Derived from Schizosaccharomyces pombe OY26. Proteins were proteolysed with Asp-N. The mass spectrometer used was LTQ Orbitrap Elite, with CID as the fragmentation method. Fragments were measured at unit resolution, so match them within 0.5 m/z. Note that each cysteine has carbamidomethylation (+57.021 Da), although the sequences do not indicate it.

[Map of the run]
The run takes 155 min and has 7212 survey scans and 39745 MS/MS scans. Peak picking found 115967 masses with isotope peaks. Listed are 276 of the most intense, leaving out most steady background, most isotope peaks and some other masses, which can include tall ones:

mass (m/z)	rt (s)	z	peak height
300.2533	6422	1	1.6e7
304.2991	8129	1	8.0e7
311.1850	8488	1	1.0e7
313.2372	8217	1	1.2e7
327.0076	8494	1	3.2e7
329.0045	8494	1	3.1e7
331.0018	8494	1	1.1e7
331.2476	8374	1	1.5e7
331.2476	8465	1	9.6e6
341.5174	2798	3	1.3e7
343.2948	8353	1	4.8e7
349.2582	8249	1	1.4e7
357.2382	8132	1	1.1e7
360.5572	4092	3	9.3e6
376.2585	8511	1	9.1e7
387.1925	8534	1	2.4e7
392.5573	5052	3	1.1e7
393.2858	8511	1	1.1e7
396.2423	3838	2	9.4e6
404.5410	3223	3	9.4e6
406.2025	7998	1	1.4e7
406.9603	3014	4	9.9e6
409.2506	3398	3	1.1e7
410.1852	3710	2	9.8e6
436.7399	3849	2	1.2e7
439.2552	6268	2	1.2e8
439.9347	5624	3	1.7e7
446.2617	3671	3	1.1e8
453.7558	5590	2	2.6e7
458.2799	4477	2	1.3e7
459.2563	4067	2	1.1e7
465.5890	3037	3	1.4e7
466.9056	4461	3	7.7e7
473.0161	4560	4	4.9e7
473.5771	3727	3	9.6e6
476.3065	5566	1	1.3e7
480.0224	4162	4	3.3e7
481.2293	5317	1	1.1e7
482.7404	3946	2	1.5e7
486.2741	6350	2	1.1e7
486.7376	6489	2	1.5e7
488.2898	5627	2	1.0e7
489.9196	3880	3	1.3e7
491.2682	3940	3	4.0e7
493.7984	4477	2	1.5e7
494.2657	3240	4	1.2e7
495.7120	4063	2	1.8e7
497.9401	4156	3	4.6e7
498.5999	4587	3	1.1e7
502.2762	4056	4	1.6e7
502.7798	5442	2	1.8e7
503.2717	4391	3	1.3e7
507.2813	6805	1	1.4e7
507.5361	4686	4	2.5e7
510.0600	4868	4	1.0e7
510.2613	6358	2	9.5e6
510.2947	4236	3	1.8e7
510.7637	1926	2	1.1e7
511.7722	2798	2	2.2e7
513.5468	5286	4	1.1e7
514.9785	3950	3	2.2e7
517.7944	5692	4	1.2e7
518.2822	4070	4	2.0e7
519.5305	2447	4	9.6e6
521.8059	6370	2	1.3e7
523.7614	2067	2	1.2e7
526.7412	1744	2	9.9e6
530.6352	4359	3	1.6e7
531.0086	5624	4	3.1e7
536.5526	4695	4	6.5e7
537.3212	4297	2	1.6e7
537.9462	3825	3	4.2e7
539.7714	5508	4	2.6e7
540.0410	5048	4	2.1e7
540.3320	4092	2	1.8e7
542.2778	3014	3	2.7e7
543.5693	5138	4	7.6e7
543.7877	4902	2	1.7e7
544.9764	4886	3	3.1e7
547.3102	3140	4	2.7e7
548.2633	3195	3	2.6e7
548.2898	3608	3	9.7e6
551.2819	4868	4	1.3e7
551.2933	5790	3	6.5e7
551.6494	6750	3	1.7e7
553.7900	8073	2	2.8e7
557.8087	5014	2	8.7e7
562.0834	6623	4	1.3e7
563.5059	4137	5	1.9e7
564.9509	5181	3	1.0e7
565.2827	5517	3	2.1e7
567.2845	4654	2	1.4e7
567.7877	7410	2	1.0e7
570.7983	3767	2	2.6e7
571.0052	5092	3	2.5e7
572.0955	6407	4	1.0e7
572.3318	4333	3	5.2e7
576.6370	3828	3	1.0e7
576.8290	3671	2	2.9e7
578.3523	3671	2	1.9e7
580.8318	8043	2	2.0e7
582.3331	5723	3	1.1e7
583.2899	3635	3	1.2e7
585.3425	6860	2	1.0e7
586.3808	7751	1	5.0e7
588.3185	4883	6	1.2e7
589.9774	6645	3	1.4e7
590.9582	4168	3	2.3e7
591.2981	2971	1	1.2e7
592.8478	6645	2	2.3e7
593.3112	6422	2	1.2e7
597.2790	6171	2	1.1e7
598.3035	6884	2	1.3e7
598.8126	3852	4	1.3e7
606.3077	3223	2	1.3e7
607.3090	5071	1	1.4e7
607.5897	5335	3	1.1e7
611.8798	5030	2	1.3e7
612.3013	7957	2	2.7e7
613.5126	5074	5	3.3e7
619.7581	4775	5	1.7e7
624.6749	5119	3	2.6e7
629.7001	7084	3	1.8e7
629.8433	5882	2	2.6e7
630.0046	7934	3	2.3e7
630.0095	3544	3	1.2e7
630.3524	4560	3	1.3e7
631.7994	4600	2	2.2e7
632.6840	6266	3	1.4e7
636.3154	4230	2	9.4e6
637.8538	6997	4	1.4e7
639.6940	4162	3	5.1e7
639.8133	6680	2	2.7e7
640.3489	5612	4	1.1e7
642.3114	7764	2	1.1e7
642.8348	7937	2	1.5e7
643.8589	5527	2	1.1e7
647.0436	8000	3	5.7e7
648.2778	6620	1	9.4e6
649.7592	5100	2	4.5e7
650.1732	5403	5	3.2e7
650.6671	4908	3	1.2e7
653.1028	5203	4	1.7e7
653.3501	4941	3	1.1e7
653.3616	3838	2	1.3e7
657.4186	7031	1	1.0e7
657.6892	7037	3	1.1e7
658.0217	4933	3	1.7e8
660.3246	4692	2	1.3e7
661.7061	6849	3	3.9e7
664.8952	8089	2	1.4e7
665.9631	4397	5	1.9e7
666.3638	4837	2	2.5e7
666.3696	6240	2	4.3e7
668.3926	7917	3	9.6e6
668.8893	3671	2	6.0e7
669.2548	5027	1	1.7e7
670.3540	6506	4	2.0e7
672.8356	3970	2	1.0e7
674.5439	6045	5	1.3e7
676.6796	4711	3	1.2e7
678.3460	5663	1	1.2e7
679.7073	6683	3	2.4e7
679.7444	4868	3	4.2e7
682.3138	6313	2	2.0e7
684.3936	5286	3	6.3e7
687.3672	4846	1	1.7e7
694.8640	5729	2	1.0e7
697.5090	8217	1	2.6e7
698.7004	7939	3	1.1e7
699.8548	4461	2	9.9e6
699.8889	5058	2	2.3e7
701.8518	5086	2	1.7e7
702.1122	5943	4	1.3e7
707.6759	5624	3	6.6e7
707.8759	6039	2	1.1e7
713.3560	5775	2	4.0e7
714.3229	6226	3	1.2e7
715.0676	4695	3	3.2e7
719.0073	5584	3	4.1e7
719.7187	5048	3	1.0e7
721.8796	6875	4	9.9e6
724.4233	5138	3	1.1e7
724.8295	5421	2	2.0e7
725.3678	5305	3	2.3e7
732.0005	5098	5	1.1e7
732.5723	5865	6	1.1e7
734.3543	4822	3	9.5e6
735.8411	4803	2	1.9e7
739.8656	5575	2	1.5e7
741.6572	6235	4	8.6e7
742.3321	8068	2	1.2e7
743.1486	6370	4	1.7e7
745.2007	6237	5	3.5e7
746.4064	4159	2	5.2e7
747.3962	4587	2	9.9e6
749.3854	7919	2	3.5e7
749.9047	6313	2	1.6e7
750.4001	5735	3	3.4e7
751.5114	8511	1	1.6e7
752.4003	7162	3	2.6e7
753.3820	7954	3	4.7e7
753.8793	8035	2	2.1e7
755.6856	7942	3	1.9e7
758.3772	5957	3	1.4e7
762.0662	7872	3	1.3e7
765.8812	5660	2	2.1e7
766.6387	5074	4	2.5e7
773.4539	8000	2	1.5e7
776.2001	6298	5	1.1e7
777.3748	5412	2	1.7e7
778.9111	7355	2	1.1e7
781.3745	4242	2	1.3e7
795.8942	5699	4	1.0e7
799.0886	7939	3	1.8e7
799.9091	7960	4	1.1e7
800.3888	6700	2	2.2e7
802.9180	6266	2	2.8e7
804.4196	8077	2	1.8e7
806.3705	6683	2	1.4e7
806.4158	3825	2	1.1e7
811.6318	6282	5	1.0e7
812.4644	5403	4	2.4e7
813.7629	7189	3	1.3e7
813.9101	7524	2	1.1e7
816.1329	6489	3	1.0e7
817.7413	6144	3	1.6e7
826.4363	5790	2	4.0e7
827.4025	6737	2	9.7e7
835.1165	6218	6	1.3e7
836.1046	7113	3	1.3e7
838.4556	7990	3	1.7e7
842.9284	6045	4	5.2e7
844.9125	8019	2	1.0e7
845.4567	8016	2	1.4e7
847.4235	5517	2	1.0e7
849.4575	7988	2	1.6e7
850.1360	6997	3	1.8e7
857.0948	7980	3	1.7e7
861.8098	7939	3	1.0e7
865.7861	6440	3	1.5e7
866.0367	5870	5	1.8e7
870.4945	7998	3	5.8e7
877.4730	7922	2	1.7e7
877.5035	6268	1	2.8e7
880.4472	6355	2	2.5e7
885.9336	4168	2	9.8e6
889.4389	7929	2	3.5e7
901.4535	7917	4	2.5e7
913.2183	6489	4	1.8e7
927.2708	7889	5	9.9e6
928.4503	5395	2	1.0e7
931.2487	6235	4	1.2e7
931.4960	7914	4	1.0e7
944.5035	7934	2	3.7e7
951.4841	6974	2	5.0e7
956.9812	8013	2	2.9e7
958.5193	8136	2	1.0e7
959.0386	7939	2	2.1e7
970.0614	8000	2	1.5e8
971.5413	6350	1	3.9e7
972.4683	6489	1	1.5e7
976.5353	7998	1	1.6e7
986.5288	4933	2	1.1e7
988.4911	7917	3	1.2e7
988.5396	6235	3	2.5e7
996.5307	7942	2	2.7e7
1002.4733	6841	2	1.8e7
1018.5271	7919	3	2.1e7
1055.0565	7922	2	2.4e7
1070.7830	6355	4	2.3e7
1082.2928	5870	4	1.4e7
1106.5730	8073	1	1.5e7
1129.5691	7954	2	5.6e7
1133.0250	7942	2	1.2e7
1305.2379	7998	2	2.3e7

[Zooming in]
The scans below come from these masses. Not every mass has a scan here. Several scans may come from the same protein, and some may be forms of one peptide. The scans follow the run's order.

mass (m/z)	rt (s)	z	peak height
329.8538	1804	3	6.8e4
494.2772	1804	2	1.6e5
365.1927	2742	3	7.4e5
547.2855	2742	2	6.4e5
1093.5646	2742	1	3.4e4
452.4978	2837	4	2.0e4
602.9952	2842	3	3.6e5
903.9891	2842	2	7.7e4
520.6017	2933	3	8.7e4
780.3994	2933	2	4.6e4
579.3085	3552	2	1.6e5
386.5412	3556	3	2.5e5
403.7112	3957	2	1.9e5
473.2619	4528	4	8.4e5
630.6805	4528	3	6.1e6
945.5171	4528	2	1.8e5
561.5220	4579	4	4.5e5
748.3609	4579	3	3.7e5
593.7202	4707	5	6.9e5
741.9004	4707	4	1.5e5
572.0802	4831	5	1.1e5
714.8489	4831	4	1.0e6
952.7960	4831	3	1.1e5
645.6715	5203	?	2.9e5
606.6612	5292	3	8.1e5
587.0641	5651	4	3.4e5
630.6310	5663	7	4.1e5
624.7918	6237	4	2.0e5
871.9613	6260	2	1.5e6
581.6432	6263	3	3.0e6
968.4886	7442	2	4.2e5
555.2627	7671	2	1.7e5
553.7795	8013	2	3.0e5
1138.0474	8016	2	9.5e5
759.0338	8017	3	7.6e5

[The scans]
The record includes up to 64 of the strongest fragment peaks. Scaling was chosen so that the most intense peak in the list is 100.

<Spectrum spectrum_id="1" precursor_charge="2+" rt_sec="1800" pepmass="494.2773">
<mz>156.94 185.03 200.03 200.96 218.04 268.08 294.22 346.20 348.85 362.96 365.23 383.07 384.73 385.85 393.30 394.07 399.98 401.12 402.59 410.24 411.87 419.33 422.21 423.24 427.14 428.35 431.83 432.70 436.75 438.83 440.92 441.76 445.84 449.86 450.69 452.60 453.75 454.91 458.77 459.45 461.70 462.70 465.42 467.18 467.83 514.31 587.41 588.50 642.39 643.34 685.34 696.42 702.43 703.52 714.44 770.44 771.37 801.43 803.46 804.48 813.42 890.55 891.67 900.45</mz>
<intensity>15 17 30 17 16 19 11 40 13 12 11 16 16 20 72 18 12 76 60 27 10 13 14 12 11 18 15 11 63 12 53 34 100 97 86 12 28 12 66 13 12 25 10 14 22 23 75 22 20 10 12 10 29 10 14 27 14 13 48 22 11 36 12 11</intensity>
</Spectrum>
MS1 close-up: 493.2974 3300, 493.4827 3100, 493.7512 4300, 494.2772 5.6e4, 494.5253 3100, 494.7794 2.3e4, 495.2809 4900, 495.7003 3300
Match: PSTDLKKQA
Est. probability: 0.99
Close rivals: none close
Protein: Polyadenylate-binding protein, cytoplasmic and nuclear (pab1, P31209)
Peak annotations: 445.84: y8++, 449.86: b8++, 401.12: b4+, 587.41: y5+, 803.46: y7+, 346.20: y3+, 890.55: y8+, 200.03: y2-H2O+, 702.43: y6+, 770.44: b7+, 514.31: b5+, 588.50: y5+ iso1, 804.48: y7+ iso1, 642.39: b6+, 268.08: b3-H2O+, 185.03: b2+, 218.04: y2+, 383.07: b4-H2O+, 771.37: b7+ iso1, 891.67: y8+ iso1, 294.22: y5++, 643.34: b6+ iso1, 703.52: y6+ iso1

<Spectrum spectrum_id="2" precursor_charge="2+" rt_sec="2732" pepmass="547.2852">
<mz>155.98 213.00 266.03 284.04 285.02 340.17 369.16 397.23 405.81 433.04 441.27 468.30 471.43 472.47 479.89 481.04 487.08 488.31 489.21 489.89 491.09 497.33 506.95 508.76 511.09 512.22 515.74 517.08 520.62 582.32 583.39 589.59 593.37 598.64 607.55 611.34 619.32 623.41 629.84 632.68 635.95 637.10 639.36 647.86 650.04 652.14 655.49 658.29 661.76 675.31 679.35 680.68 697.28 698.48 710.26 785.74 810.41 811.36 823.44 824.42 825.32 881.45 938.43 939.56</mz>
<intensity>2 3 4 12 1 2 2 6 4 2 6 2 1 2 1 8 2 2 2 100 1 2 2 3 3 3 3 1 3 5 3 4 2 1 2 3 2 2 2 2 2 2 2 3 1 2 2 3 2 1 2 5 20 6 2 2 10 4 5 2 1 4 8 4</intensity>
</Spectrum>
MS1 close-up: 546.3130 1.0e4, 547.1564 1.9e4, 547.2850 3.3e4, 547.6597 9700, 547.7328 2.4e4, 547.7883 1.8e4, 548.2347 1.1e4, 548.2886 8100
Match: DPAIDNKALH
Est. probability: 0.99
Close rivals: none close
Protein: Polyadenylate-binding protein, cytoplasmic and nuclear (pab1, P31209)
Peak annotations: 489.89: y9++, 697.28: y6+, 284.04: b3+, 810.41: y7+, 481.04: y9-H2O++, 938.43: b9+, 441.27: y8++, 698.48: y6+ iso1, 397.23: b4+, 582.32: y5+, 939.56: b9+ iso1, 405.81: y7++, 881.45: y8+, 811.36: y7+ iso1, 266.03: b3-H2O+, 512.22: b5+, 213.00: b2+, 583.39: y5+ iso1, 155.98: y1+, 679.35: y6-H2O+, 369.16: a4+, 340.17: y3+, 468.30: y4+

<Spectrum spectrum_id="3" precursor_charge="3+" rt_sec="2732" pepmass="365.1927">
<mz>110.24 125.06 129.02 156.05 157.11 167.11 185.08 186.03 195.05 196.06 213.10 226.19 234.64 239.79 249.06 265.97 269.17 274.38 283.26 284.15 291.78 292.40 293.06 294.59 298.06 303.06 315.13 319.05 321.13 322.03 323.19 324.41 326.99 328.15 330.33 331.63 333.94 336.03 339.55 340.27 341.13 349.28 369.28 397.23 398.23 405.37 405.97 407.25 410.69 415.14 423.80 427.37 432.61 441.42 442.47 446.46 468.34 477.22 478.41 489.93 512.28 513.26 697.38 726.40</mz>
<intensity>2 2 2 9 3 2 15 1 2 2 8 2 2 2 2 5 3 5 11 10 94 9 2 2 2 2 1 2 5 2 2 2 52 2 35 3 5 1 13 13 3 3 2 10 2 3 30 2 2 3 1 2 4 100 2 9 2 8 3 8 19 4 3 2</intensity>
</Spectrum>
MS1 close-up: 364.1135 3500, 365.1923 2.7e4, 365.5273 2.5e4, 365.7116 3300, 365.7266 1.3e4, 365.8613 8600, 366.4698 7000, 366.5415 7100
Same neutral mass as scan 2, in a different charge state and at about the same time. Shared peaks include that scan's b5+, y1+, y3+, y4+, y6+, y7++, y8++ and y9++.
Match: DPAIDNKALH
Est. probability: 0.99
Close rivals: none close
Protein: Polyadenylate-binding protein, cytoplasmic and nuclear (pab1, P31209)
Peak annotations: 441.42: y8++, 291.78: y5++, 326.99: y9+++, 405.97: y7++, 512.28: b5+, 185.08: a2+, 340.27: y3+, 397.23: b4+, 156.05: y1+, 489.93: y9++, 213.10: b2+, 513.26: b5+ iso1, 697.38: y6+, 269.17: y2+, 349.28: y6++, 398.23: b4+ iso1, 468.34: y4+, 110.24: immonium H

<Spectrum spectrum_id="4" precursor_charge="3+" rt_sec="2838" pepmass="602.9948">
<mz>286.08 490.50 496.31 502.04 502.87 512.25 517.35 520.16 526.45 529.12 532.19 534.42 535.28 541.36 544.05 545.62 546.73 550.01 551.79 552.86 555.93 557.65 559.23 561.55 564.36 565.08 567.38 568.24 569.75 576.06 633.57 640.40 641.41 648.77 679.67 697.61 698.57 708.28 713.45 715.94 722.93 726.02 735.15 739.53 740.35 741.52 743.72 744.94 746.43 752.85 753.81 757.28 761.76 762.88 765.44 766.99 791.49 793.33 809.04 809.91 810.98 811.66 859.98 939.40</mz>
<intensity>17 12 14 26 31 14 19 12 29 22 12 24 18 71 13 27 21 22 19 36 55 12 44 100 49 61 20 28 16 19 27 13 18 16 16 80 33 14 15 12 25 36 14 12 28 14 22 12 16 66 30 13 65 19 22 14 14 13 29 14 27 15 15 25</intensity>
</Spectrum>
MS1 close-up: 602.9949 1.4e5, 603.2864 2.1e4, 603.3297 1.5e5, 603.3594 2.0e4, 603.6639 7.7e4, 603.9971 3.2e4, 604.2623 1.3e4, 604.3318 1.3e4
Match: DAVQKVVKGNQKFSSTA
Est. probability: 0.99
Close rivals: none close
Protein: 26S proteasome regulatory subunit 7 homolog (rpt1, O42931)
Peak annotations: 697.61: y13++, 541.36: y15+++, 761.76: y14++, 565.08: y16+++, 809.04: b15++, 740.35: b7+, 633.57: y12++, 810.98: y15++, 939.40: y9+, 534.42: y10++, 765.44: b14++, 641.41: b6+, 286.08: b3+, 741.52: b7+ iso1, 512.25: y5+, 640.40: y6+

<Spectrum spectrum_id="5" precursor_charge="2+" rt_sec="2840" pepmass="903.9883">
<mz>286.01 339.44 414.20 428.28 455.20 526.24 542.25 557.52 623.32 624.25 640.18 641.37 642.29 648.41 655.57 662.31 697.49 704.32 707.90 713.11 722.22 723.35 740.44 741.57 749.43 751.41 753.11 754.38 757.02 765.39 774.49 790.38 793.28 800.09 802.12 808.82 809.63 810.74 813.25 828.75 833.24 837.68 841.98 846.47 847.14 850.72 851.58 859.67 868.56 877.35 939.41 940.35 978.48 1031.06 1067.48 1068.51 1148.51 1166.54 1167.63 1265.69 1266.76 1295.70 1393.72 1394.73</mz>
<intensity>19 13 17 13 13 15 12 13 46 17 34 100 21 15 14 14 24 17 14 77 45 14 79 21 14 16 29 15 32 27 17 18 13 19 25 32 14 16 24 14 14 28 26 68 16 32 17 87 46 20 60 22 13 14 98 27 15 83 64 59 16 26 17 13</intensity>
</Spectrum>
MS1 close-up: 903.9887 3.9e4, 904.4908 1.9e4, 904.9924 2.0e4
The same neutral mass as scan 4, at another charge and at about the same time. The peaks in common include scan 4's b3+, b6+, b7+, b14++, b15++, y6+, y9+ and y13++.
Match: DAVQKVVKGNQKFSSTA
Est. probability: 0.99
Close rivals: none close
Protein: 26S proteasome regulatory subunit 7 homolog (rpt1, O42931)
Peak annotations: 641.37: b6+, 1067.48: y10+, 859.67: b16++, 1166.54: y11+, 740.44: b7+, 846.47: y16++, 939.41: y9+, 1265.69: y12+, 868.56: b8+, 623.32: b6-H2O+, 640.18: y6+, 808.82: b15++, 765.39: b14++, 1068.51: y10+ iso1, 1295.70: b12+, 697.49: y13++, 940.35: y9+ iso1, 741.57: b7+ iso1, 642.29: b6+ iso1, 286.01: b3+, 414.20: b4+, 1393.72: y13+, 1266.76: y12+ iso1, 751.41: y7-NH3+, 648.41: b12++, 1394.73: y13+ iso1, 542.25: b5+

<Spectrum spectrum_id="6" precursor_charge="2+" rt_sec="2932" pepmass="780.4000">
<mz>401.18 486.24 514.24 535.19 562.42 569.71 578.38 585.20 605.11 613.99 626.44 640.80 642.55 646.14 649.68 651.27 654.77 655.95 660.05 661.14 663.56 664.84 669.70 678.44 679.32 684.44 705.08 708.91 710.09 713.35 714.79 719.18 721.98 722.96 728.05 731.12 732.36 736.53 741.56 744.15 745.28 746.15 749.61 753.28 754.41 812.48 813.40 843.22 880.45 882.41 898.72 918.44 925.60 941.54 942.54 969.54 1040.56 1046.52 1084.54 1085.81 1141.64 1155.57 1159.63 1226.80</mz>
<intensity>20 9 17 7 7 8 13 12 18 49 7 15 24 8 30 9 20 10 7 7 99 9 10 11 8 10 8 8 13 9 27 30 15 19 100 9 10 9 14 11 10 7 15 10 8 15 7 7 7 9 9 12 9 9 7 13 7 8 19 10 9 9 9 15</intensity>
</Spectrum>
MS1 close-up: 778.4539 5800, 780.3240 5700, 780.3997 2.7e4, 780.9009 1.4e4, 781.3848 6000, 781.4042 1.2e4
Relative to scan 1, the neutral mass is about 572.25 Da heavier. The peaks in common include scan 1's b4+ and b5+. Moved by the same mass: scan 1's y3+ to 918.44 (y9+ here), y5+ to 1159.63 (y11+ here).
Match: PSTDLKKQADAAVES
Est. probability: 0.99
Close rivals: none close
Protein: Polyadenylate-binding protein, cytoplasmic and nuclear (pab1, P31209)
Peak annotations: 728.05: b14++, 663.56: b13++, 613.99: b12++, 401.18: b4+, 1084.54: b10+, 514.24: b5+, 969.54: b9+, 918.44: y9+, 486.24: a5+, 1159.63: y11+, 941.54: a9+, 1155.57: b11+, 1141.64: y11-H2O+, 1046.52: y10+, 880.45: b8-H2O+

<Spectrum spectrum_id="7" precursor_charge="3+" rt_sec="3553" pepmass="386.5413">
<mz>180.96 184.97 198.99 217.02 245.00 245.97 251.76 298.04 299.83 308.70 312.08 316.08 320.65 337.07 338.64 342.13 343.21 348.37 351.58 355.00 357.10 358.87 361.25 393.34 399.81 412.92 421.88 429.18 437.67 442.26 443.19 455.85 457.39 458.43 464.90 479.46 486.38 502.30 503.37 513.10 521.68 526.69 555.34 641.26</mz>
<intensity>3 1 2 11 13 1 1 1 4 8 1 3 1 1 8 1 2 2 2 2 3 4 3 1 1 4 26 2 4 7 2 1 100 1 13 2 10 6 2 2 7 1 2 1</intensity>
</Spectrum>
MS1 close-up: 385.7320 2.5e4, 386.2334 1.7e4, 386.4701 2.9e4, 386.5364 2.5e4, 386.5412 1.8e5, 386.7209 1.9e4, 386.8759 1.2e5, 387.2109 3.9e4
Match: DEALMRPGRI
Est. probability: 0.99
Close rivals: none close
Protein: 26S proteasome regulatory subunit 7 homolog (rpt1, O42931)
Peak annotations: 457.39: y8++, 421.88: y7++, 245.00: b2+, 217.02: a2+, 521.68: y9++, 442.26: y4+, 358.87: b6++, 299.83: y5++, 316.08: b3+, 429.18: b4+, 443.19: y4+ iso1

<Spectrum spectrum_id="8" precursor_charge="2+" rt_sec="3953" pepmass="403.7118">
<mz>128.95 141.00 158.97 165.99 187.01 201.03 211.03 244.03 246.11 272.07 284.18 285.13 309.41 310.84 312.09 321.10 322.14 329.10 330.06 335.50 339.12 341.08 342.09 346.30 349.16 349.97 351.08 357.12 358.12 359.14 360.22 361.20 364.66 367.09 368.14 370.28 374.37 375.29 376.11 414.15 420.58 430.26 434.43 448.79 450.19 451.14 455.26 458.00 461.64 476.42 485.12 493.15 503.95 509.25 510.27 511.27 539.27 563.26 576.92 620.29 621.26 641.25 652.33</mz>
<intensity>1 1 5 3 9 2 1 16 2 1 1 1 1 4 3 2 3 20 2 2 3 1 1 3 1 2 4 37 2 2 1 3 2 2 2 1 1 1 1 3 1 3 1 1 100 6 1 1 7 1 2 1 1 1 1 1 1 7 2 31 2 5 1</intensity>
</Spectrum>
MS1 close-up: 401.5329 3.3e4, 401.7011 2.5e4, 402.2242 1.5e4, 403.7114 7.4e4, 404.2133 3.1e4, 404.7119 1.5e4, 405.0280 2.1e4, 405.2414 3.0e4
Match: DAGLGARF
Est. probability: 0.90
Close rivals: none close
Peak annotations: 450.19: y4+, 357.12: b4+, 620.29: y6+, 329.10: a4+, 244.03: b3+, 187.01: b2+, 563.26: y5+, 451.14: y4+ iso1, 158.97: a2+, 641.25: b7+, 414.15: b5+, 339.12: b4-H2O+, 322.14: y2+, 346.30: y7++, 165.99: y1+, 485.12: b6+, 358.12: b4+ iso1, 621.26: y6+ iso1

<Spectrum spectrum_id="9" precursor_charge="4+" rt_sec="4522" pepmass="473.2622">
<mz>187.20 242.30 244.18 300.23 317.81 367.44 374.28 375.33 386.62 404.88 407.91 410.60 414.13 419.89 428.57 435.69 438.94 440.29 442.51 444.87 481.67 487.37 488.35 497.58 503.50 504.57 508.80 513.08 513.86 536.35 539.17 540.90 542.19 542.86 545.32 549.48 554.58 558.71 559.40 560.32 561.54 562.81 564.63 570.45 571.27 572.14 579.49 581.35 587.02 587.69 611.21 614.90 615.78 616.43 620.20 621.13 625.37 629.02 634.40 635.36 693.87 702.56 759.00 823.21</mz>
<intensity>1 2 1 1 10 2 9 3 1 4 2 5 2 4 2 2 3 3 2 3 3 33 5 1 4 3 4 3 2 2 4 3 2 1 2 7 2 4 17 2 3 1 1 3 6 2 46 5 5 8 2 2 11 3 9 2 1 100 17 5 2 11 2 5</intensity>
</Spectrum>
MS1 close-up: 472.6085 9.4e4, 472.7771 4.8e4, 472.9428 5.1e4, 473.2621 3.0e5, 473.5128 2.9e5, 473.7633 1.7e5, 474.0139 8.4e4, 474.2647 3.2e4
Match: DPSLRKMGTGNVFIKNL
Est. probability: 0.99
Close rivals: none close
Protein: Polyadenylate-binding protein, cytoplasmic and nuclear (pab1, P31209)
Peak annotations: 629.02: b12++, 579.49: b11++, 487.37: y4+, 634.40: y5+, 702.56: b13++, 317.81: y5++, 620.20: b12-H2O++ or b12-NH3++, 374.28: y3+, 823.21: b15++, 488.35: y4+ iso1, 635.36: y5+ iso1, 503.50: y9++, 616.43: y5-H2O+, 375.33: y3+ iso1, 759.00: b14++

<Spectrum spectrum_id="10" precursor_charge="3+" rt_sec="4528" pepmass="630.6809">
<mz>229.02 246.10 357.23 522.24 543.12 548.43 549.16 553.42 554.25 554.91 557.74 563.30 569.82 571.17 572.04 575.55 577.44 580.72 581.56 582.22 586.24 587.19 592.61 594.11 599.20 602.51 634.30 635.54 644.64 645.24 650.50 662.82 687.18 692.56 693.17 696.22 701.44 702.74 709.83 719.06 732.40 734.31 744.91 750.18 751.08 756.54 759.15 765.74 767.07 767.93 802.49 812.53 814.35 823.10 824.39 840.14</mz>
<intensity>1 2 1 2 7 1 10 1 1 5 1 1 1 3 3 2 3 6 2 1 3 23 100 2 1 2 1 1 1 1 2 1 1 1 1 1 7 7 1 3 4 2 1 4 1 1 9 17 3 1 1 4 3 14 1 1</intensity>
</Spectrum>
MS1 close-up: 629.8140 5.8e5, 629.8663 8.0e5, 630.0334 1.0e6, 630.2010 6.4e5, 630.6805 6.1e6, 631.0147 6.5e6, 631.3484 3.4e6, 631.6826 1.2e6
Match: DPSLRKMGTGNVFIKNL
Est. probability: 0.90
Close rivals: none close
Protein: Polyadenylate-binding protein, cytoplasmic and nuclear (pab1, P31209)
Peak annotations: 592.61: y16+++, 587.19: b16+++, 823.10: b15++, 549.16: b15+++, 759.15: b14++, 246.10: y2+

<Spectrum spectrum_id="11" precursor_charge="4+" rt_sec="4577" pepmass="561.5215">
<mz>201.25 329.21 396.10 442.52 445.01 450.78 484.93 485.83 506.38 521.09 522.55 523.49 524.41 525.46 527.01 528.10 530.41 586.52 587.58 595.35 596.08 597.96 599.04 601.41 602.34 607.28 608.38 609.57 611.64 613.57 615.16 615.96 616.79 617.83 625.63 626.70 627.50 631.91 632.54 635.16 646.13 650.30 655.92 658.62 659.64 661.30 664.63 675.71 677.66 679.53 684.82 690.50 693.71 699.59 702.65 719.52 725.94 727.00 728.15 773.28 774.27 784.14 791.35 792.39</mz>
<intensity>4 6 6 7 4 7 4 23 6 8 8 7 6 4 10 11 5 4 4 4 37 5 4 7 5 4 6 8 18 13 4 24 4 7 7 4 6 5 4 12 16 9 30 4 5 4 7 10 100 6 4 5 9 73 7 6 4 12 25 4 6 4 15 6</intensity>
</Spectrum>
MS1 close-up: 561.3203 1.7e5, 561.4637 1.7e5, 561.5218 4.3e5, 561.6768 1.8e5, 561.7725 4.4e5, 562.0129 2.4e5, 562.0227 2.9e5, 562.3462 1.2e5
Match: DAVTRRSLGYAYVNFHNME
Est. probability: 0.90
Close rivals: none close
Protein: Polyadenylate-binding protein, cytoplasmic and nuclear (pab1, P31209)
Peak annotations: 677.66: b12++ or y5+, 699.59: b6+, 596.08: b11++, 655.92: b17+++, 791.35: y6+, 727.00: b13++, 792.39: y6+ iso1, 530.41: y4+

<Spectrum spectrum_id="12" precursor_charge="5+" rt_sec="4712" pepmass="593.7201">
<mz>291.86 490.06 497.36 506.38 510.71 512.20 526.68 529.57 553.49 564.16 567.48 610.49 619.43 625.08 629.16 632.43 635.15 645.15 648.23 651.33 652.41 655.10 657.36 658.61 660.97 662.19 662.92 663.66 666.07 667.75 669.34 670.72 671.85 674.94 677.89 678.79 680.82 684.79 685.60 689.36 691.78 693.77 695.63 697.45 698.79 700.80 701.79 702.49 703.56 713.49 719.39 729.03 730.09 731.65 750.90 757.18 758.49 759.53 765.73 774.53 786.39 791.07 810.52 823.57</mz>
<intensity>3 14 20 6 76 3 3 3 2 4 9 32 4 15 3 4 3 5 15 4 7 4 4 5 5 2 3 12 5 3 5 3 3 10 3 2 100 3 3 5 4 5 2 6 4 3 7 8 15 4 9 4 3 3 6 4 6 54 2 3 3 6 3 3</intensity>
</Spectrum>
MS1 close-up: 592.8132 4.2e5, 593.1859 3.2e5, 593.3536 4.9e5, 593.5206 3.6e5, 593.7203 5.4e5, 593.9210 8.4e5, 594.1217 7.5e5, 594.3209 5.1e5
Match: DPSLRKMGTGNVFIKNLDPAIDNKALH
Est. probability: 0.99
Close rivals: none close
Protein: Polyadenylate-binding protein, cytoplasmic and nuclear (pab1, P31209)
Peak annotations: 625.08: b17+++, 490.06: y9++, 719.39: b20+++, 702.49: b13++

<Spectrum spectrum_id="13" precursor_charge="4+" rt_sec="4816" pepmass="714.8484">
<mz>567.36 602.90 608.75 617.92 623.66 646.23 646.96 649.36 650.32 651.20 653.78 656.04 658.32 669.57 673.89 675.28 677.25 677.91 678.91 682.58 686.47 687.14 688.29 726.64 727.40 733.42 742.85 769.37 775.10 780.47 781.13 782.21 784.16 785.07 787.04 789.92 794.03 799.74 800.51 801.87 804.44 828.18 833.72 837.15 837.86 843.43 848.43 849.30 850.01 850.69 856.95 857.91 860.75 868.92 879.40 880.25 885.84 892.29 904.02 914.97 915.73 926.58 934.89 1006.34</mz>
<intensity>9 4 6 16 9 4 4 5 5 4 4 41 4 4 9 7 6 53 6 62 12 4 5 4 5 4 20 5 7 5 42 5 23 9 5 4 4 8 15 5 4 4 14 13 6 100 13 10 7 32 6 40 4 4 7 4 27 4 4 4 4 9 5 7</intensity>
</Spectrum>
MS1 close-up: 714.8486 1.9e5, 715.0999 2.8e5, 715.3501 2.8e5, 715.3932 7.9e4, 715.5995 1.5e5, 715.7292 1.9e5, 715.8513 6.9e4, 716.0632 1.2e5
Match: DAVTRRSLGYAYVNFHNMEDGEKAL
Est. probability: 0.99
Close rivals: none close
Protein: Polyadenylate-binding protein, cytoplasmic and nuclear (pab1, P31209)
Peak annotations: 781.13: b20+++, 656.04: b17+++, 857.91: b15++ or y22+++, 784.16: b14++, 617.92: b16+++, 833.72: y14++, 848.43: b15-H2O++

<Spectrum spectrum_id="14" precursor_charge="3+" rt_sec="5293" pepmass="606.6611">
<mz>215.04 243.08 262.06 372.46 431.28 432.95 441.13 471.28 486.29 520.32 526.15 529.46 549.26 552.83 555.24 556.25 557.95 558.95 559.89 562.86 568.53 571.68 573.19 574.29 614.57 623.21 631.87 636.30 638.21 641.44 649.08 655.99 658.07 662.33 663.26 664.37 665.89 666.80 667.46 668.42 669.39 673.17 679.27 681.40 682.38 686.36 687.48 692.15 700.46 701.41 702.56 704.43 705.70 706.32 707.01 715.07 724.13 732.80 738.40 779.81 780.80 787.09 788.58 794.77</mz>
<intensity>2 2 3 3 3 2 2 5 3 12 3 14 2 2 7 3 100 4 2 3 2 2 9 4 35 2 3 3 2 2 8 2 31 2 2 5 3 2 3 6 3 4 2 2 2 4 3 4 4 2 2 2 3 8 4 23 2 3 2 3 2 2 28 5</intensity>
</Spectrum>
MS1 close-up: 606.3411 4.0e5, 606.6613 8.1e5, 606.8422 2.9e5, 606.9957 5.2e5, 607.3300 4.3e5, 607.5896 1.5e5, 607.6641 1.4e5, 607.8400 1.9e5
Match: ELFNSIGPVASIRVCR
Est. probability: 0.90
Close rivals: none close
Protein: Polyadenylate-binding protein, cytoplasmic and nuclear (pab1, P31209)
Peak annotations: 557.95: y10++, 614.57: y11++, 658.07: y12++, 788.58: y14++, 715.07: y13++, 529.46: y9++, 520.32: y9-H2O++ or y14-H2O+++, 573.19: b5-H2O+ or y4-NH3+

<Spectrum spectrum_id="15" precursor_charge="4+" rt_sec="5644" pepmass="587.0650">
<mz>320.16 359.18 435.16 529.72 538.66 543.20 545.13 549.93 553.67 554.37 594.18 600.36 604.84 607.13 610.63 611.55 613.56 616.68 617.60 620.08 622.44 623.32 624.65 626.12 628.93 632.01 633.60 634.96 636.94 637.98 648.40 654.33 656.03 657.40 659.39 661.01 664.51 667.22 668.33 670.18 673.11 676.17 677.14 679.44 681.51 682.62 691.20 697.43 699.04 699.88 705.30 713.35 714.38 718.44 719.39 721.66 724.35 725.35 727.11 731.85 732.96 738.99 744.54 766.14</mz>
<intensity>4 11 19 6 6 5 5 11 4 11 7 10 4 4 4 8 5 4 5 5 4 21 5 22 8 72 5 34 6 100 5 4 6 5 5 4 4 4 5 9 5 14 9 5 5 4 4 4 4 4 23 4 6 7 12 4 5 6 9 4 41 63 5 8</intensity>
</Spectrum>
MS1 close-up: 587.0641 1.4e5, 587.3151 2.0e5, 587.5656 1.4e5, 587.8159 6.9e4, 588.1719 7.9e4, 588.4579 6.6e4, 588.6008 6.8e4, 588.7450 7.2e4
Match: DGFDPRGNIKVLFATNRPNTL
Est. probability: 0.99
Close rivals: none close
Protein: 26S proteasome regulatory subunit 7 homolog (rpt1, O42931)
Peak annotations: 637.98: y17+++, 738.99: b20+++, 634.96: b17+++, 705.30: b19+++, 623.32: y11++, 435.16: b4+, 676.17: y18+++, 600.36: y5+, 670.18: b6-H2O+ or y18-H2O+++, 766.14: b14++, 714.38: y6+, 320.16: b3+

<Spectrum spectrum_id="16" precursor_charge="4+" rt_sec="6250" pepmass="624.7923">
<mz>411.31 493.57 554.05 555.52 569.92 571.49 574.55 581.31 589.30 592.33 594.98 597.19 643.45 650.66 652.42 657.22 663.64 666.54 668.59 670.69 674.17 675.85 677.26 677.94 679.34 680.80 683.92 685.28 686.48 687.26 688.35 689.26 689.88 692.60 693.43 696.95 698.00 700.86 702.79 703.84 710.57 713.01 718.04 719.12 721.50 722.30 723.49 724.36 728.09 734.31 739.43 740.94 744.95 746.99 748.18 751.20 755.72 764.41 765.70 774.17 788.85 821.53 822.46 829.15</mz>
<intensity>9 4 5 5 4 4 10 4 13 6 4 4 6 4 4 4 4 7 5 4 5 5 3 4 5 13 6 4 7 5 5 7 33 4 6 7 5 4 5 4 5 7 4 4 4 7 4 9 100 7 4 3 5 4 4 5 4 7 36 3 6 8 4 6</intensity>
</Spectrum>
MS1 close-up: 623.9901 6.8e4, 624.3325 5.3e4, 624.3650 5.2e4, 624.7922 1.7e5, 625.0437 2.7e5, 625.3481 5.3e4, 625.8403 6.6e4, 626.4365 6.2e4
Match: DSIDWDTWYHAPGMPPVKPHF
Est. probability: 0.90
Close rivals: none close
Protein: Leucine aminopeptidase 2 (lap2, O94544)
Peak annotations: 728.09: y18+++, 765.70: y19+++, 411.31: y7++, 724.36: y6+, 821.53: y7+, 822.46: y7+ iso1

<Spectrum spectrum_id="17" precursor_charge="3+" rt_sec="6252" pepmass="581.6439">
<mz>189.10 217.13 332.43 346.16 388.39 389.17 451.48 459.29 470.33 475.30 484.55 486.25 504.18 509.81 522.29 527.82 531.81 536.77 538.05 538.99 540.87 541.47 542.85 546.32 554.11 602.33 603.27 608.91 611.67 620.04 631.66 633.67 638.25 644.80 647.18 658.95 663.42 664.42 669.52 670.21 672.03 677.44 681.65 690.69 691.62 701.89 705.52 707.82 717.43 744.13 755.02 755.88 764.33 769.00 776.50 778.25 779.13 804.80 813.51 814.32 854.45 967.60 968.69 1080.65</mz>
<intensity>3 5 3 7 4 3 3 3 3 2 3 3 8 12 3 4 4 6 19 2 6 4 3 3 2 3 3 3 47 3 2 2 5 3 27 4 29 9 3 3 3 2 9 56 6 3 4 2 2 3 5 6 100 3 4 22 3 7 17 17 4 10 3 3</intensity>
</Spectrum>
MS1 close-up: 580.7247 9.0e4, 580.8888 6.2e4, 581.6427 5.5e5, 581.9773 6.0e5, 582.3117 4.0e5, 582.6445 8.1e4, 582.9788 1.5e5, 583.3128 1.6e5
Match: DTFSAFGKILSCKVAV
Est. probability: 0.99
Close rivals: none close
Protein: Polyadenylate-binding protein, cytoplasmic and nuclear (pab1, P31209)
Peak annotations: 764.33: y14++, 690.69: y13++, 611.67: y11++, 663.42: y6+, 647.18: y12++, 778.25: b14++, 538.05: y10++, 813.51: b15++, 509.81: y9++ or y14+++, 967.60: b9+, 681.65: y13-H2O++, 346.16: b3-H2O+, 540.87: b10++, 217.13: b2+, 776.50: y7+, 854.45: b8+, 968.69: b9+ iso1, 1080.65: b10+, 522.29: b5+

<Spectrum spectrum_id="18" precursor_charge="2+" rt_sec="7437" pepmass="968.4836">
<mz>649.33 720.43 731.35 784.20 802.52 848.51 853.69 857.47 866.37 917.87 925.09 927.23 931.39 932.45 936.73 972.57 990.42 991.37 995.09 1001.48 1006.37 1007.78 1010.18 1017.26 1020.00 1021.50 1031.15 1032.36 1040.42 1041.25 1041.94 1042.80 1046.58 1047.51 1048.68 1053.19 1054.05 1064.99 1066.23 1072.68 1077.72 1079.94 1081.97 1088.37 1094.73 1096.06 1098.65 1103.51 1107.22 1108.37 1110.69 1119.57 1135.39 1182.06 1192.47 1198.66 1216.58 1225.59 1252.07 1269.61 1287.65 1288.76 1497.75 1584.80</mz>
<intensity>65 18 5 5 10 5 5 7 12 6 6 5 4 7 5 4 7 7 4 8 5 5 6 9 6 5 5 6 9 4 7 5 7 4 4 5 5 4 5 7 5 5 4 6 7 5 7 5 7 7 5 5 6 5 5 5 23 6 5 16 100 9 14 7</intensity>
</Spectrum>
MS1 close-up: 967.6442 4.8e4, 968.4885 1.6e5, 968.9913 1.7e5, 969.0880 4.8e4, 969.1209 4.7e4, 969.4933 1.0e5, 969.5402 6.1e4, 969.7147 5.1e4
Match: DTVGIKESDTGLAPISFW
Est. probability: 0.90
Close rivals: none close
Protein: 26S proteasome regulatory subunit 7 homolog (rpt1, O42931)
Peak annotations: 1287.65: b13+, 649.33: y5+, 1216.58: b12+, 720.43: y6+, 1269.61: b13-H2O+, 1497.75: b15+, 866.37: b17++, 1288.76: b13+ iso1, 1046.58: b10+, 1584.80: b16+, 1198.66: b12-H2O+, 1103.51: b11+, 1047.51: b10+ iso1

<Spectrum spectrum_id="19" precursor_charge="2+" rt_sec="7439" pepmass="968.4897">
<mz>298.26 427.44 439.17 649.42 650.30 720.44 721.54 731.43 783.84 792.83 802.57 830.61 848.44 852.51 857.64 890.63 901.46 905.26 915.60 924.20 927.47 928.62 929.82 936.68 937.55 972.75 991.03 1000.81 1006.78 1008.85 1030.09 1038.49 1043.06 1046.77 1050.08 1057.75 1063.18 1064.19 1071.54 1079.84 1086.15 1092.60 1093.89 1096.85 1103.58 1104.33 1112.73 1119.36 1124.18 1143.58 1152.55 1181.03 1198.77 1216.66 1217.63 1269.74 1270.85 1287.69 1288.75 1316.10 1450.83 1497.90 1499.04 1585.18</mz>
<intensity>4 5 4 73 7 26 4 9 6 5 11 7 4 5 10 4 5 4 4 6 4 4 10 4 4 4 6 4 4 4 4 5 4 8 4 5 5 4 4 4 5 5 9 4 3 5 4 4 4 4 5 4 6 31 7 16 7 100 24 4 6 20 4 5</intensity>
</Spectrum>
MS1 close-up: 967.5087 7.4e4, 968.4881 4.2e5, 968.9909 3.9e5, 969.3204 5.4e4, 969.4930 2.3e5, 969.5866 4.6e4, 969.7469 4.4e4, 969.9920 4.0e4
The same precursor as scan 18 and at about the same time. Recurring here: that scan's b11+, b12+, b13+, b15+, y5+ and y6+.
Match: DTVGIKESDTGLAPISFW
Est. probability: 0.99
Close rivals: none close
Protein: 26S proteasome regulatory subunit 7 homolog (rpt1, O42931)
Peak annotations: 1287.69: b13+, 649.42: y5+, 1216.66: b12+, 720.44: y6+, 1288.75: b13+ iso1, 1497.90: b15+, 1269.74: b13-H2O+, 802.57: a8+, 857.64: b17-H2O++, 650.30: y5+ iso1, 1270.85: b13-H2O+ iso1, 1217.63: b12+ iso1, 830.61: b8+, 1450.83: y13+, 1198.77: b12-H2O+, 890.63: y8+, 721.54: y6+ iso1, 927.47: b9-H2O+, 298.26: b3-H2O+, 439.17: y3+, 1499.04: b15+ iso1, 1103.58: b11+

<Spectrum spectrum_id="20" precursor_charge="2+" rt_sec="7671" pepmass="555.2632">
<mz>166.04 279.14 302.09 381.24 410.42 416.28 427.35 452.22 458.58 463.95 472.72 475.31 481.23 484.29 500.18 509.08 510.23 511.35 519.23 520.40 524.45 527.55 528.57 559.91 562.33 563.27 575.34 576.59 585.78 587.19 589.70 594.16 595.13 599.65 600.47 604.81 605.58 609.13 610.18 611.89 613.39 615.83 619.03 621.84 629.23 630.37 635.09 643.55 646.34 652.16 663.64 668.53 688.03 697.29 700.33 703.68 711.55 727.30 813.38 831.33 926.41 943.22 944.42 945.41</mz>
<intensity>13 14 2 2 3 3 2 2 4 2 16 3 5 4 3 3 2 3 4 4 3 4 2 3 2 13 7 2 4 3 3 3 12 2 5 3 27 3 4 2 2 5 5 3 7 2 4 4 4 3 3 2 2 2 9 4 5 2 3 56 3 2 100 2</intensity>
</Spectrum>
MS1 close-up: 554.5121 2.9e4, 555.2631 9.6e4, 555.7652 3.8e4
Match: DPSVTEAMLF
Est. probability: 0.99
Close rivals: none close
Protein: Polyadenylate-binding protein, cytoplasmic and nuclear (pab1, P31209)
Peak annotations: 944.42: b9+, 831.33: b8+, 279.14: y2+, 166.04: y1+, 700.33: b7+, 629.23: b6+, 481.23: y4+, 610.18: y5+, 500.18: b5+, 926.41: b9-H2O+, 813.38: b8-H2O+, 945.41: b9+ iso1, 630.37: b6+ iso1, 381.24: b4-H2O+

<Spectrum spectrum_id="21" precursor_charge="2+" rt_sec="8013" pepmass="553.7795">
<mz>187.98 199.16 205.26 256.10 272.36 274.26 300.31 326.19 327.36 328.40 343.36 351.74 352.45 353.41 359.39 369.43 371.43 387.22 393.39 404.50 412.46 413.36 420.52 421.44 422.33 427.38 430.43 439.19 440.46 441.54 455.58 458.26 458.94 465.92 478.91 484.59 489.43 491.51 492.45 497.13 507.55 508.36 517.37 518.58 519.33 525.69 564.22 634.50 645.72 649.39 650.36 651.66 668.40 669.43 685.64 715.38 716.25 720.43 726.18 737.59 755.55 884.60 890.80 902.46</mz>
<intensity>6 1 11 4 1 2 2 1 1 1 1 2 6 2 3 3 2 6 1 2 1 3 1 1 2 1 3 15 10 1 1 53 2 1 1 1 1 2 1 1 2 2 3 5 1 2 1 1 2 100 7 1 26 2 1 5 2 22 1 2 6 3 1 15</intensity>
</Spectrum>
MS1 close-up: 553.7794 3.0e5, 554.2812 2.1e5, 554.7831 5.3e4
Against scan 18, the neutral mass is about 829.41 Da lighter. Recurring here: scan 18's y5+ and y6+. Shifted by that mass: scan 18's b11+ to 274.26 (b3+ here), b12+ to 387.22 (b4+ here), b13+ to 458.26 (b5+ here), b15+ to 668.40 (b7+ here), b16+ to 755.55 (b8+ here).
Match: DTGLAPISFW
Est. probability: 0.99
Close rivals: none close
Protein: 26S proteasome regulatory subunit 7 homolog (rpt1, O42931)
Peak annotations: 649.39: y5+, 458.26: b5+, 668.40: b7+, 720.43: y6+, 439.19: y3+, 902.46: b9+, 205.26: y1+, 440.46: b5-H2O+, 387.22: b4+, 755.55: b8+, 352.45: y2+, 256.10: b3-H2O+, 884.60: b9-H2O+, 359.39: a4+, 274.26: b3+, 669.43: b7+ iso1, 441.54: b5-H2O+ iso1

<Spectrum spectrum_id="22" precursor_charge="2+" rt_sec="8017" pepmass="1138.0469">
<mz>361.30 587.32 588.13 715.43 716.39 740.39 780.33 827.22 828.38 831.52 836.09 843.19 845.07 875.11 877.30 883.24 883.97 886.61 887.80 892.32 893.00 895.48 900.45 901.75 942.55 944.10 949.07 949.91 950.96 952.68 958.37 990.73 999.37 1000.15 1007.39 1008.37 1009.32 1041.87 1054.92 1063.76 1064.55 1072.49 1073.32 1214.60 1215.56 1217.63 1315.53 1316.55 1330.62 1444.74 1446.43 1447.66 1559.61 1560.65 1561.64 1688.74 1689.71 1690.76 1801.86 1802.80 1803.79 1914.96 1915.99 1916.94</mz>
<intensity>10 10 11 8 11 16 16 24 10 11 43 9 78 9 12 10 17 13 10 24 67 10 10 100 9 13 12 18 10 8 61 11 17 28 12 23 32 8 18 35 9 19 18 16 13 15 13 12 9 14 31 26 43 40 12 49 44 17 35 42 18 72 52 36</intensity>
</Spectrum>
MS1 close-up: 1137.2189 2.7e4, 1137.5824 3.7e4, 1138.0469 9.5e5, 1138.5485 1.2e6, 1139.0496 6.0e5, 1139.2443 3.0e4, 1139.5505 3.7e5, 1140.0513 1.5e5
Match: DDGAGGDNEVQRTMLELITQL
Est. probability: 0.99
Close rivals: none close
Protein: 26S proteasome regulatory subunit 7 homolog (rpt1, O42931)
Peak annotations: 901.75: y15++ or b17++, 1914.96: b18+, 1915.99: b18+ iso1, 1688.74: b16+, 1689.71: b16+ iso1, 1559.61: b15+, 1802.80: y15+, 1560.65: b15+ iso1, 1916.94: y17+, 1801.86: b17+, 1446.43: b14+, 1803.79: y15+ iso1, 780.33: b15++, 1214.60: b12+, 1217.63: y10+, 1444.74: y12+, 1215.56: b12+ iso1, 1315.53: b13+, 1316.55: b13+ iso1, 716.39: y6+, 588.13: b7+, 361.30: y3+, 587.32: y5+, 942.55: y8-H2O+

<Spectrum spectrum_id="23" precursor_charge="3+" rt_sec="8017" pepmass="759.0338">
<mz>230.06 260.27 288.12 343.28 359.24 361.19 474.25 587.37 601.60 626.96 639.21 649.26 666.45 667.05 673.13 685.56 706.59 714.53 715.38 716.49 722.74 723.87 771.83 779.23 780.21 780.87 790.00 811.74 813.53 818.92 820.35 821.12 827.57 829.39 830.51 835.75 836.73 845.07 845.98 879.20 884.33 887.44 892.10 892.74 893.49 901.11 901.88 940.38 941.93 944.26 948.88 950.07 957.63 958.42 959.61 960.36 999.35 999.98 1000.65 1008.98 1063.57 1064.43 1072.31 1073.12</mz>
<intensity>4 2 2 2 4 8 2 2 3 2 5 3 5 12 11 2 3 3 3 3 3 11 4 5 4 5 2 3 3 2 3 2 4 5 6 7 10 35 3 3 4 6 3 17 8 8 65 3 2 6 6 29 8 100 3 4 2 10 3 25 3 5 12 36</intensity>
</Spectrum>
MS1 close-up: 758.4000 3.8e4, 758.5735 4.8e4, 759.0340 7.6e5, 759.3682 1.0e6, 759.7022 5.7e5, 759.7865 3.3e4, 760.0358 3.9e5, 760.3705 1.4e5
Same neutral mass as scan 22, at another charge and at about the same time. The peaks in common include scan 22's y3+, y5+ and y6+.
Match: DDGAGGDNEVQRTMLELITQL
Est. probability: 0.99
Close rivals: none close
Protein: 26S proteasome regulatory subunit 7 homolog (rpt1, O42931)
Peak annotations: 958.42: b18++, 901.88: y15++ or b17++, 950.07: y17-H2O++, 1072.31: b20++ or y20-NH3++, 723.87: b14++, 673.13: y11++, 361.19: y3+, 829.39: y7+, 359.24: b4+, 716.49: y6+, 288.12: b3+, 587.37: y5+, 474.25: y4+

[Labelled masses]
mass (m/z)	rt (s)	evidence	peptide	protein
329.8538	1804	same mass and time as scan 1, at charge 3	PSTDLKKQA	pab1
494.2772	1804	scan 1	PSTDLKKQA	pab1
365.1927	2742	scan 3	DPAIDNKALH	pab1
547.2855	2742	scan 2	DPAIDNKALH	pab1
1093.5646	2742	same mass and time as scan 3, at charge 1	DPAIDNKALH	pab1
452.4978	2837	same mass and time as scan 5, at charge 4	DAVQKVVKGNQKFSSTA	rpt1
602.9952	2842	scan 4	DAVQKVVKGNQKFSSTA	rpt1
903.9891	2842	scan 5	DAVQKVVKGNQKFSSTA	rpt1
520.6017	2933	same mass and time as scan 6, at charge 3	PSTDLKKQADAAVES	pab1
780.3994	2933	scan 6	PSTDLKKQADAAVES	pab1
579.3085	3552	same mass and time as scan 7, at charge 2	DEALMRPGRI	rpt1
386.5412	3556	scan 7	DEALMRPGRI	rpt1
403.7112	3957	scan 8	DAGLGARF	-
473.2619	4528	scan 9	DPSLRKMGTGNVFIKNL	pab1
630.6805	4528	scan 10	DPSLRKMGTGNVFIKNL	pab1
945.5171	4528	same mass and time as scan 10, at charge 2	DPSLRKMGTGNVFIKNL	pab1
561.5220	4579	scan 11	DAVTRRSLGYAYVNFHNME	pab1
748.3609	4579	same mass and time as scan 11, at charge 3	DAVTRRSLGYAYVNFHNME	pab1
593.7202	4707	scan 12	DPSLRKMGTGNVFIKNLDPAIDNKALH	pab1
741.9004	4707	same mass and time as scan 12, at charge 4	DPSLRKMGTGNVFIKNLDPAIDNKALH	pab1
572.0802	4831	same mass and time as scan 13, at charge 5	DAVTRRSLGYAYVNFHNMEDGEKAL	pab1
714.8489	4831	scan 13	DAVTRRSLGYAYVNFHNMEDGEKAL	pab1
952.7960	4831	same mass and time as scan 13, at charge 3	DAVTRRSLGYAYVNFHNMEDGEKAL	pab1
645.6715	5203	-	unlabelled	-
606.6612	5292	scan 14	ELFNSIGPVASIRVCR	pab1
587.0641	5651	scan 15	DGFDPRGNIKVLFATNRPNTL	rpt1
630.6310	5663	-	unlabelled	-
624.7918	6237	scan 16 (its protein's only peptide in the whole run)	DSIDWDTWYHAPGMPPVKPHF	lap2 (rests on one peptide)
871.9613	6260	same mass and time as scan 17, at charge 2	DTFSAFGKILSCKVAV	pab1
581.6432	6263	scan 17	DTFSAFGKILSCKVAV	pab1
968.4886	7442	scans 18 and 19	DTVGIKESDTGLAPISFW	rpt1
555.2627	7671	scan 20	DPSVTEAMLF	pab1
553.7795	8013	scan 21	DTGLAPISFW	rpt1
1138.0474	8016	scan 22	DDGAGGDNEVQRTMLELITQL	rpt1
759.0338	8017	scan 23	DDGAGGDNEVQRTMLELITQL	rpt1

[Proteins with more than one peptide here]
- Scans 1, 2, 3, 6, 9, 10, 11, 12, 13, 14, 17 and 20: 10 peptides of Polyadenylate-binding protein, cytoplasmic and nuclear (pab1, P31209). These scans cover residues 2-16, 88-138 and 159-201 of its 653 residues.
- Scans 4, 5, 7, 15, 18, 19, 21, 22 and 23: 6 peptides of 26S proteasome regulatory subunit 7 homolog (rpt1, O42931). These scans cover residues 63-80, 290-341 and 415-431 of its 438 residues.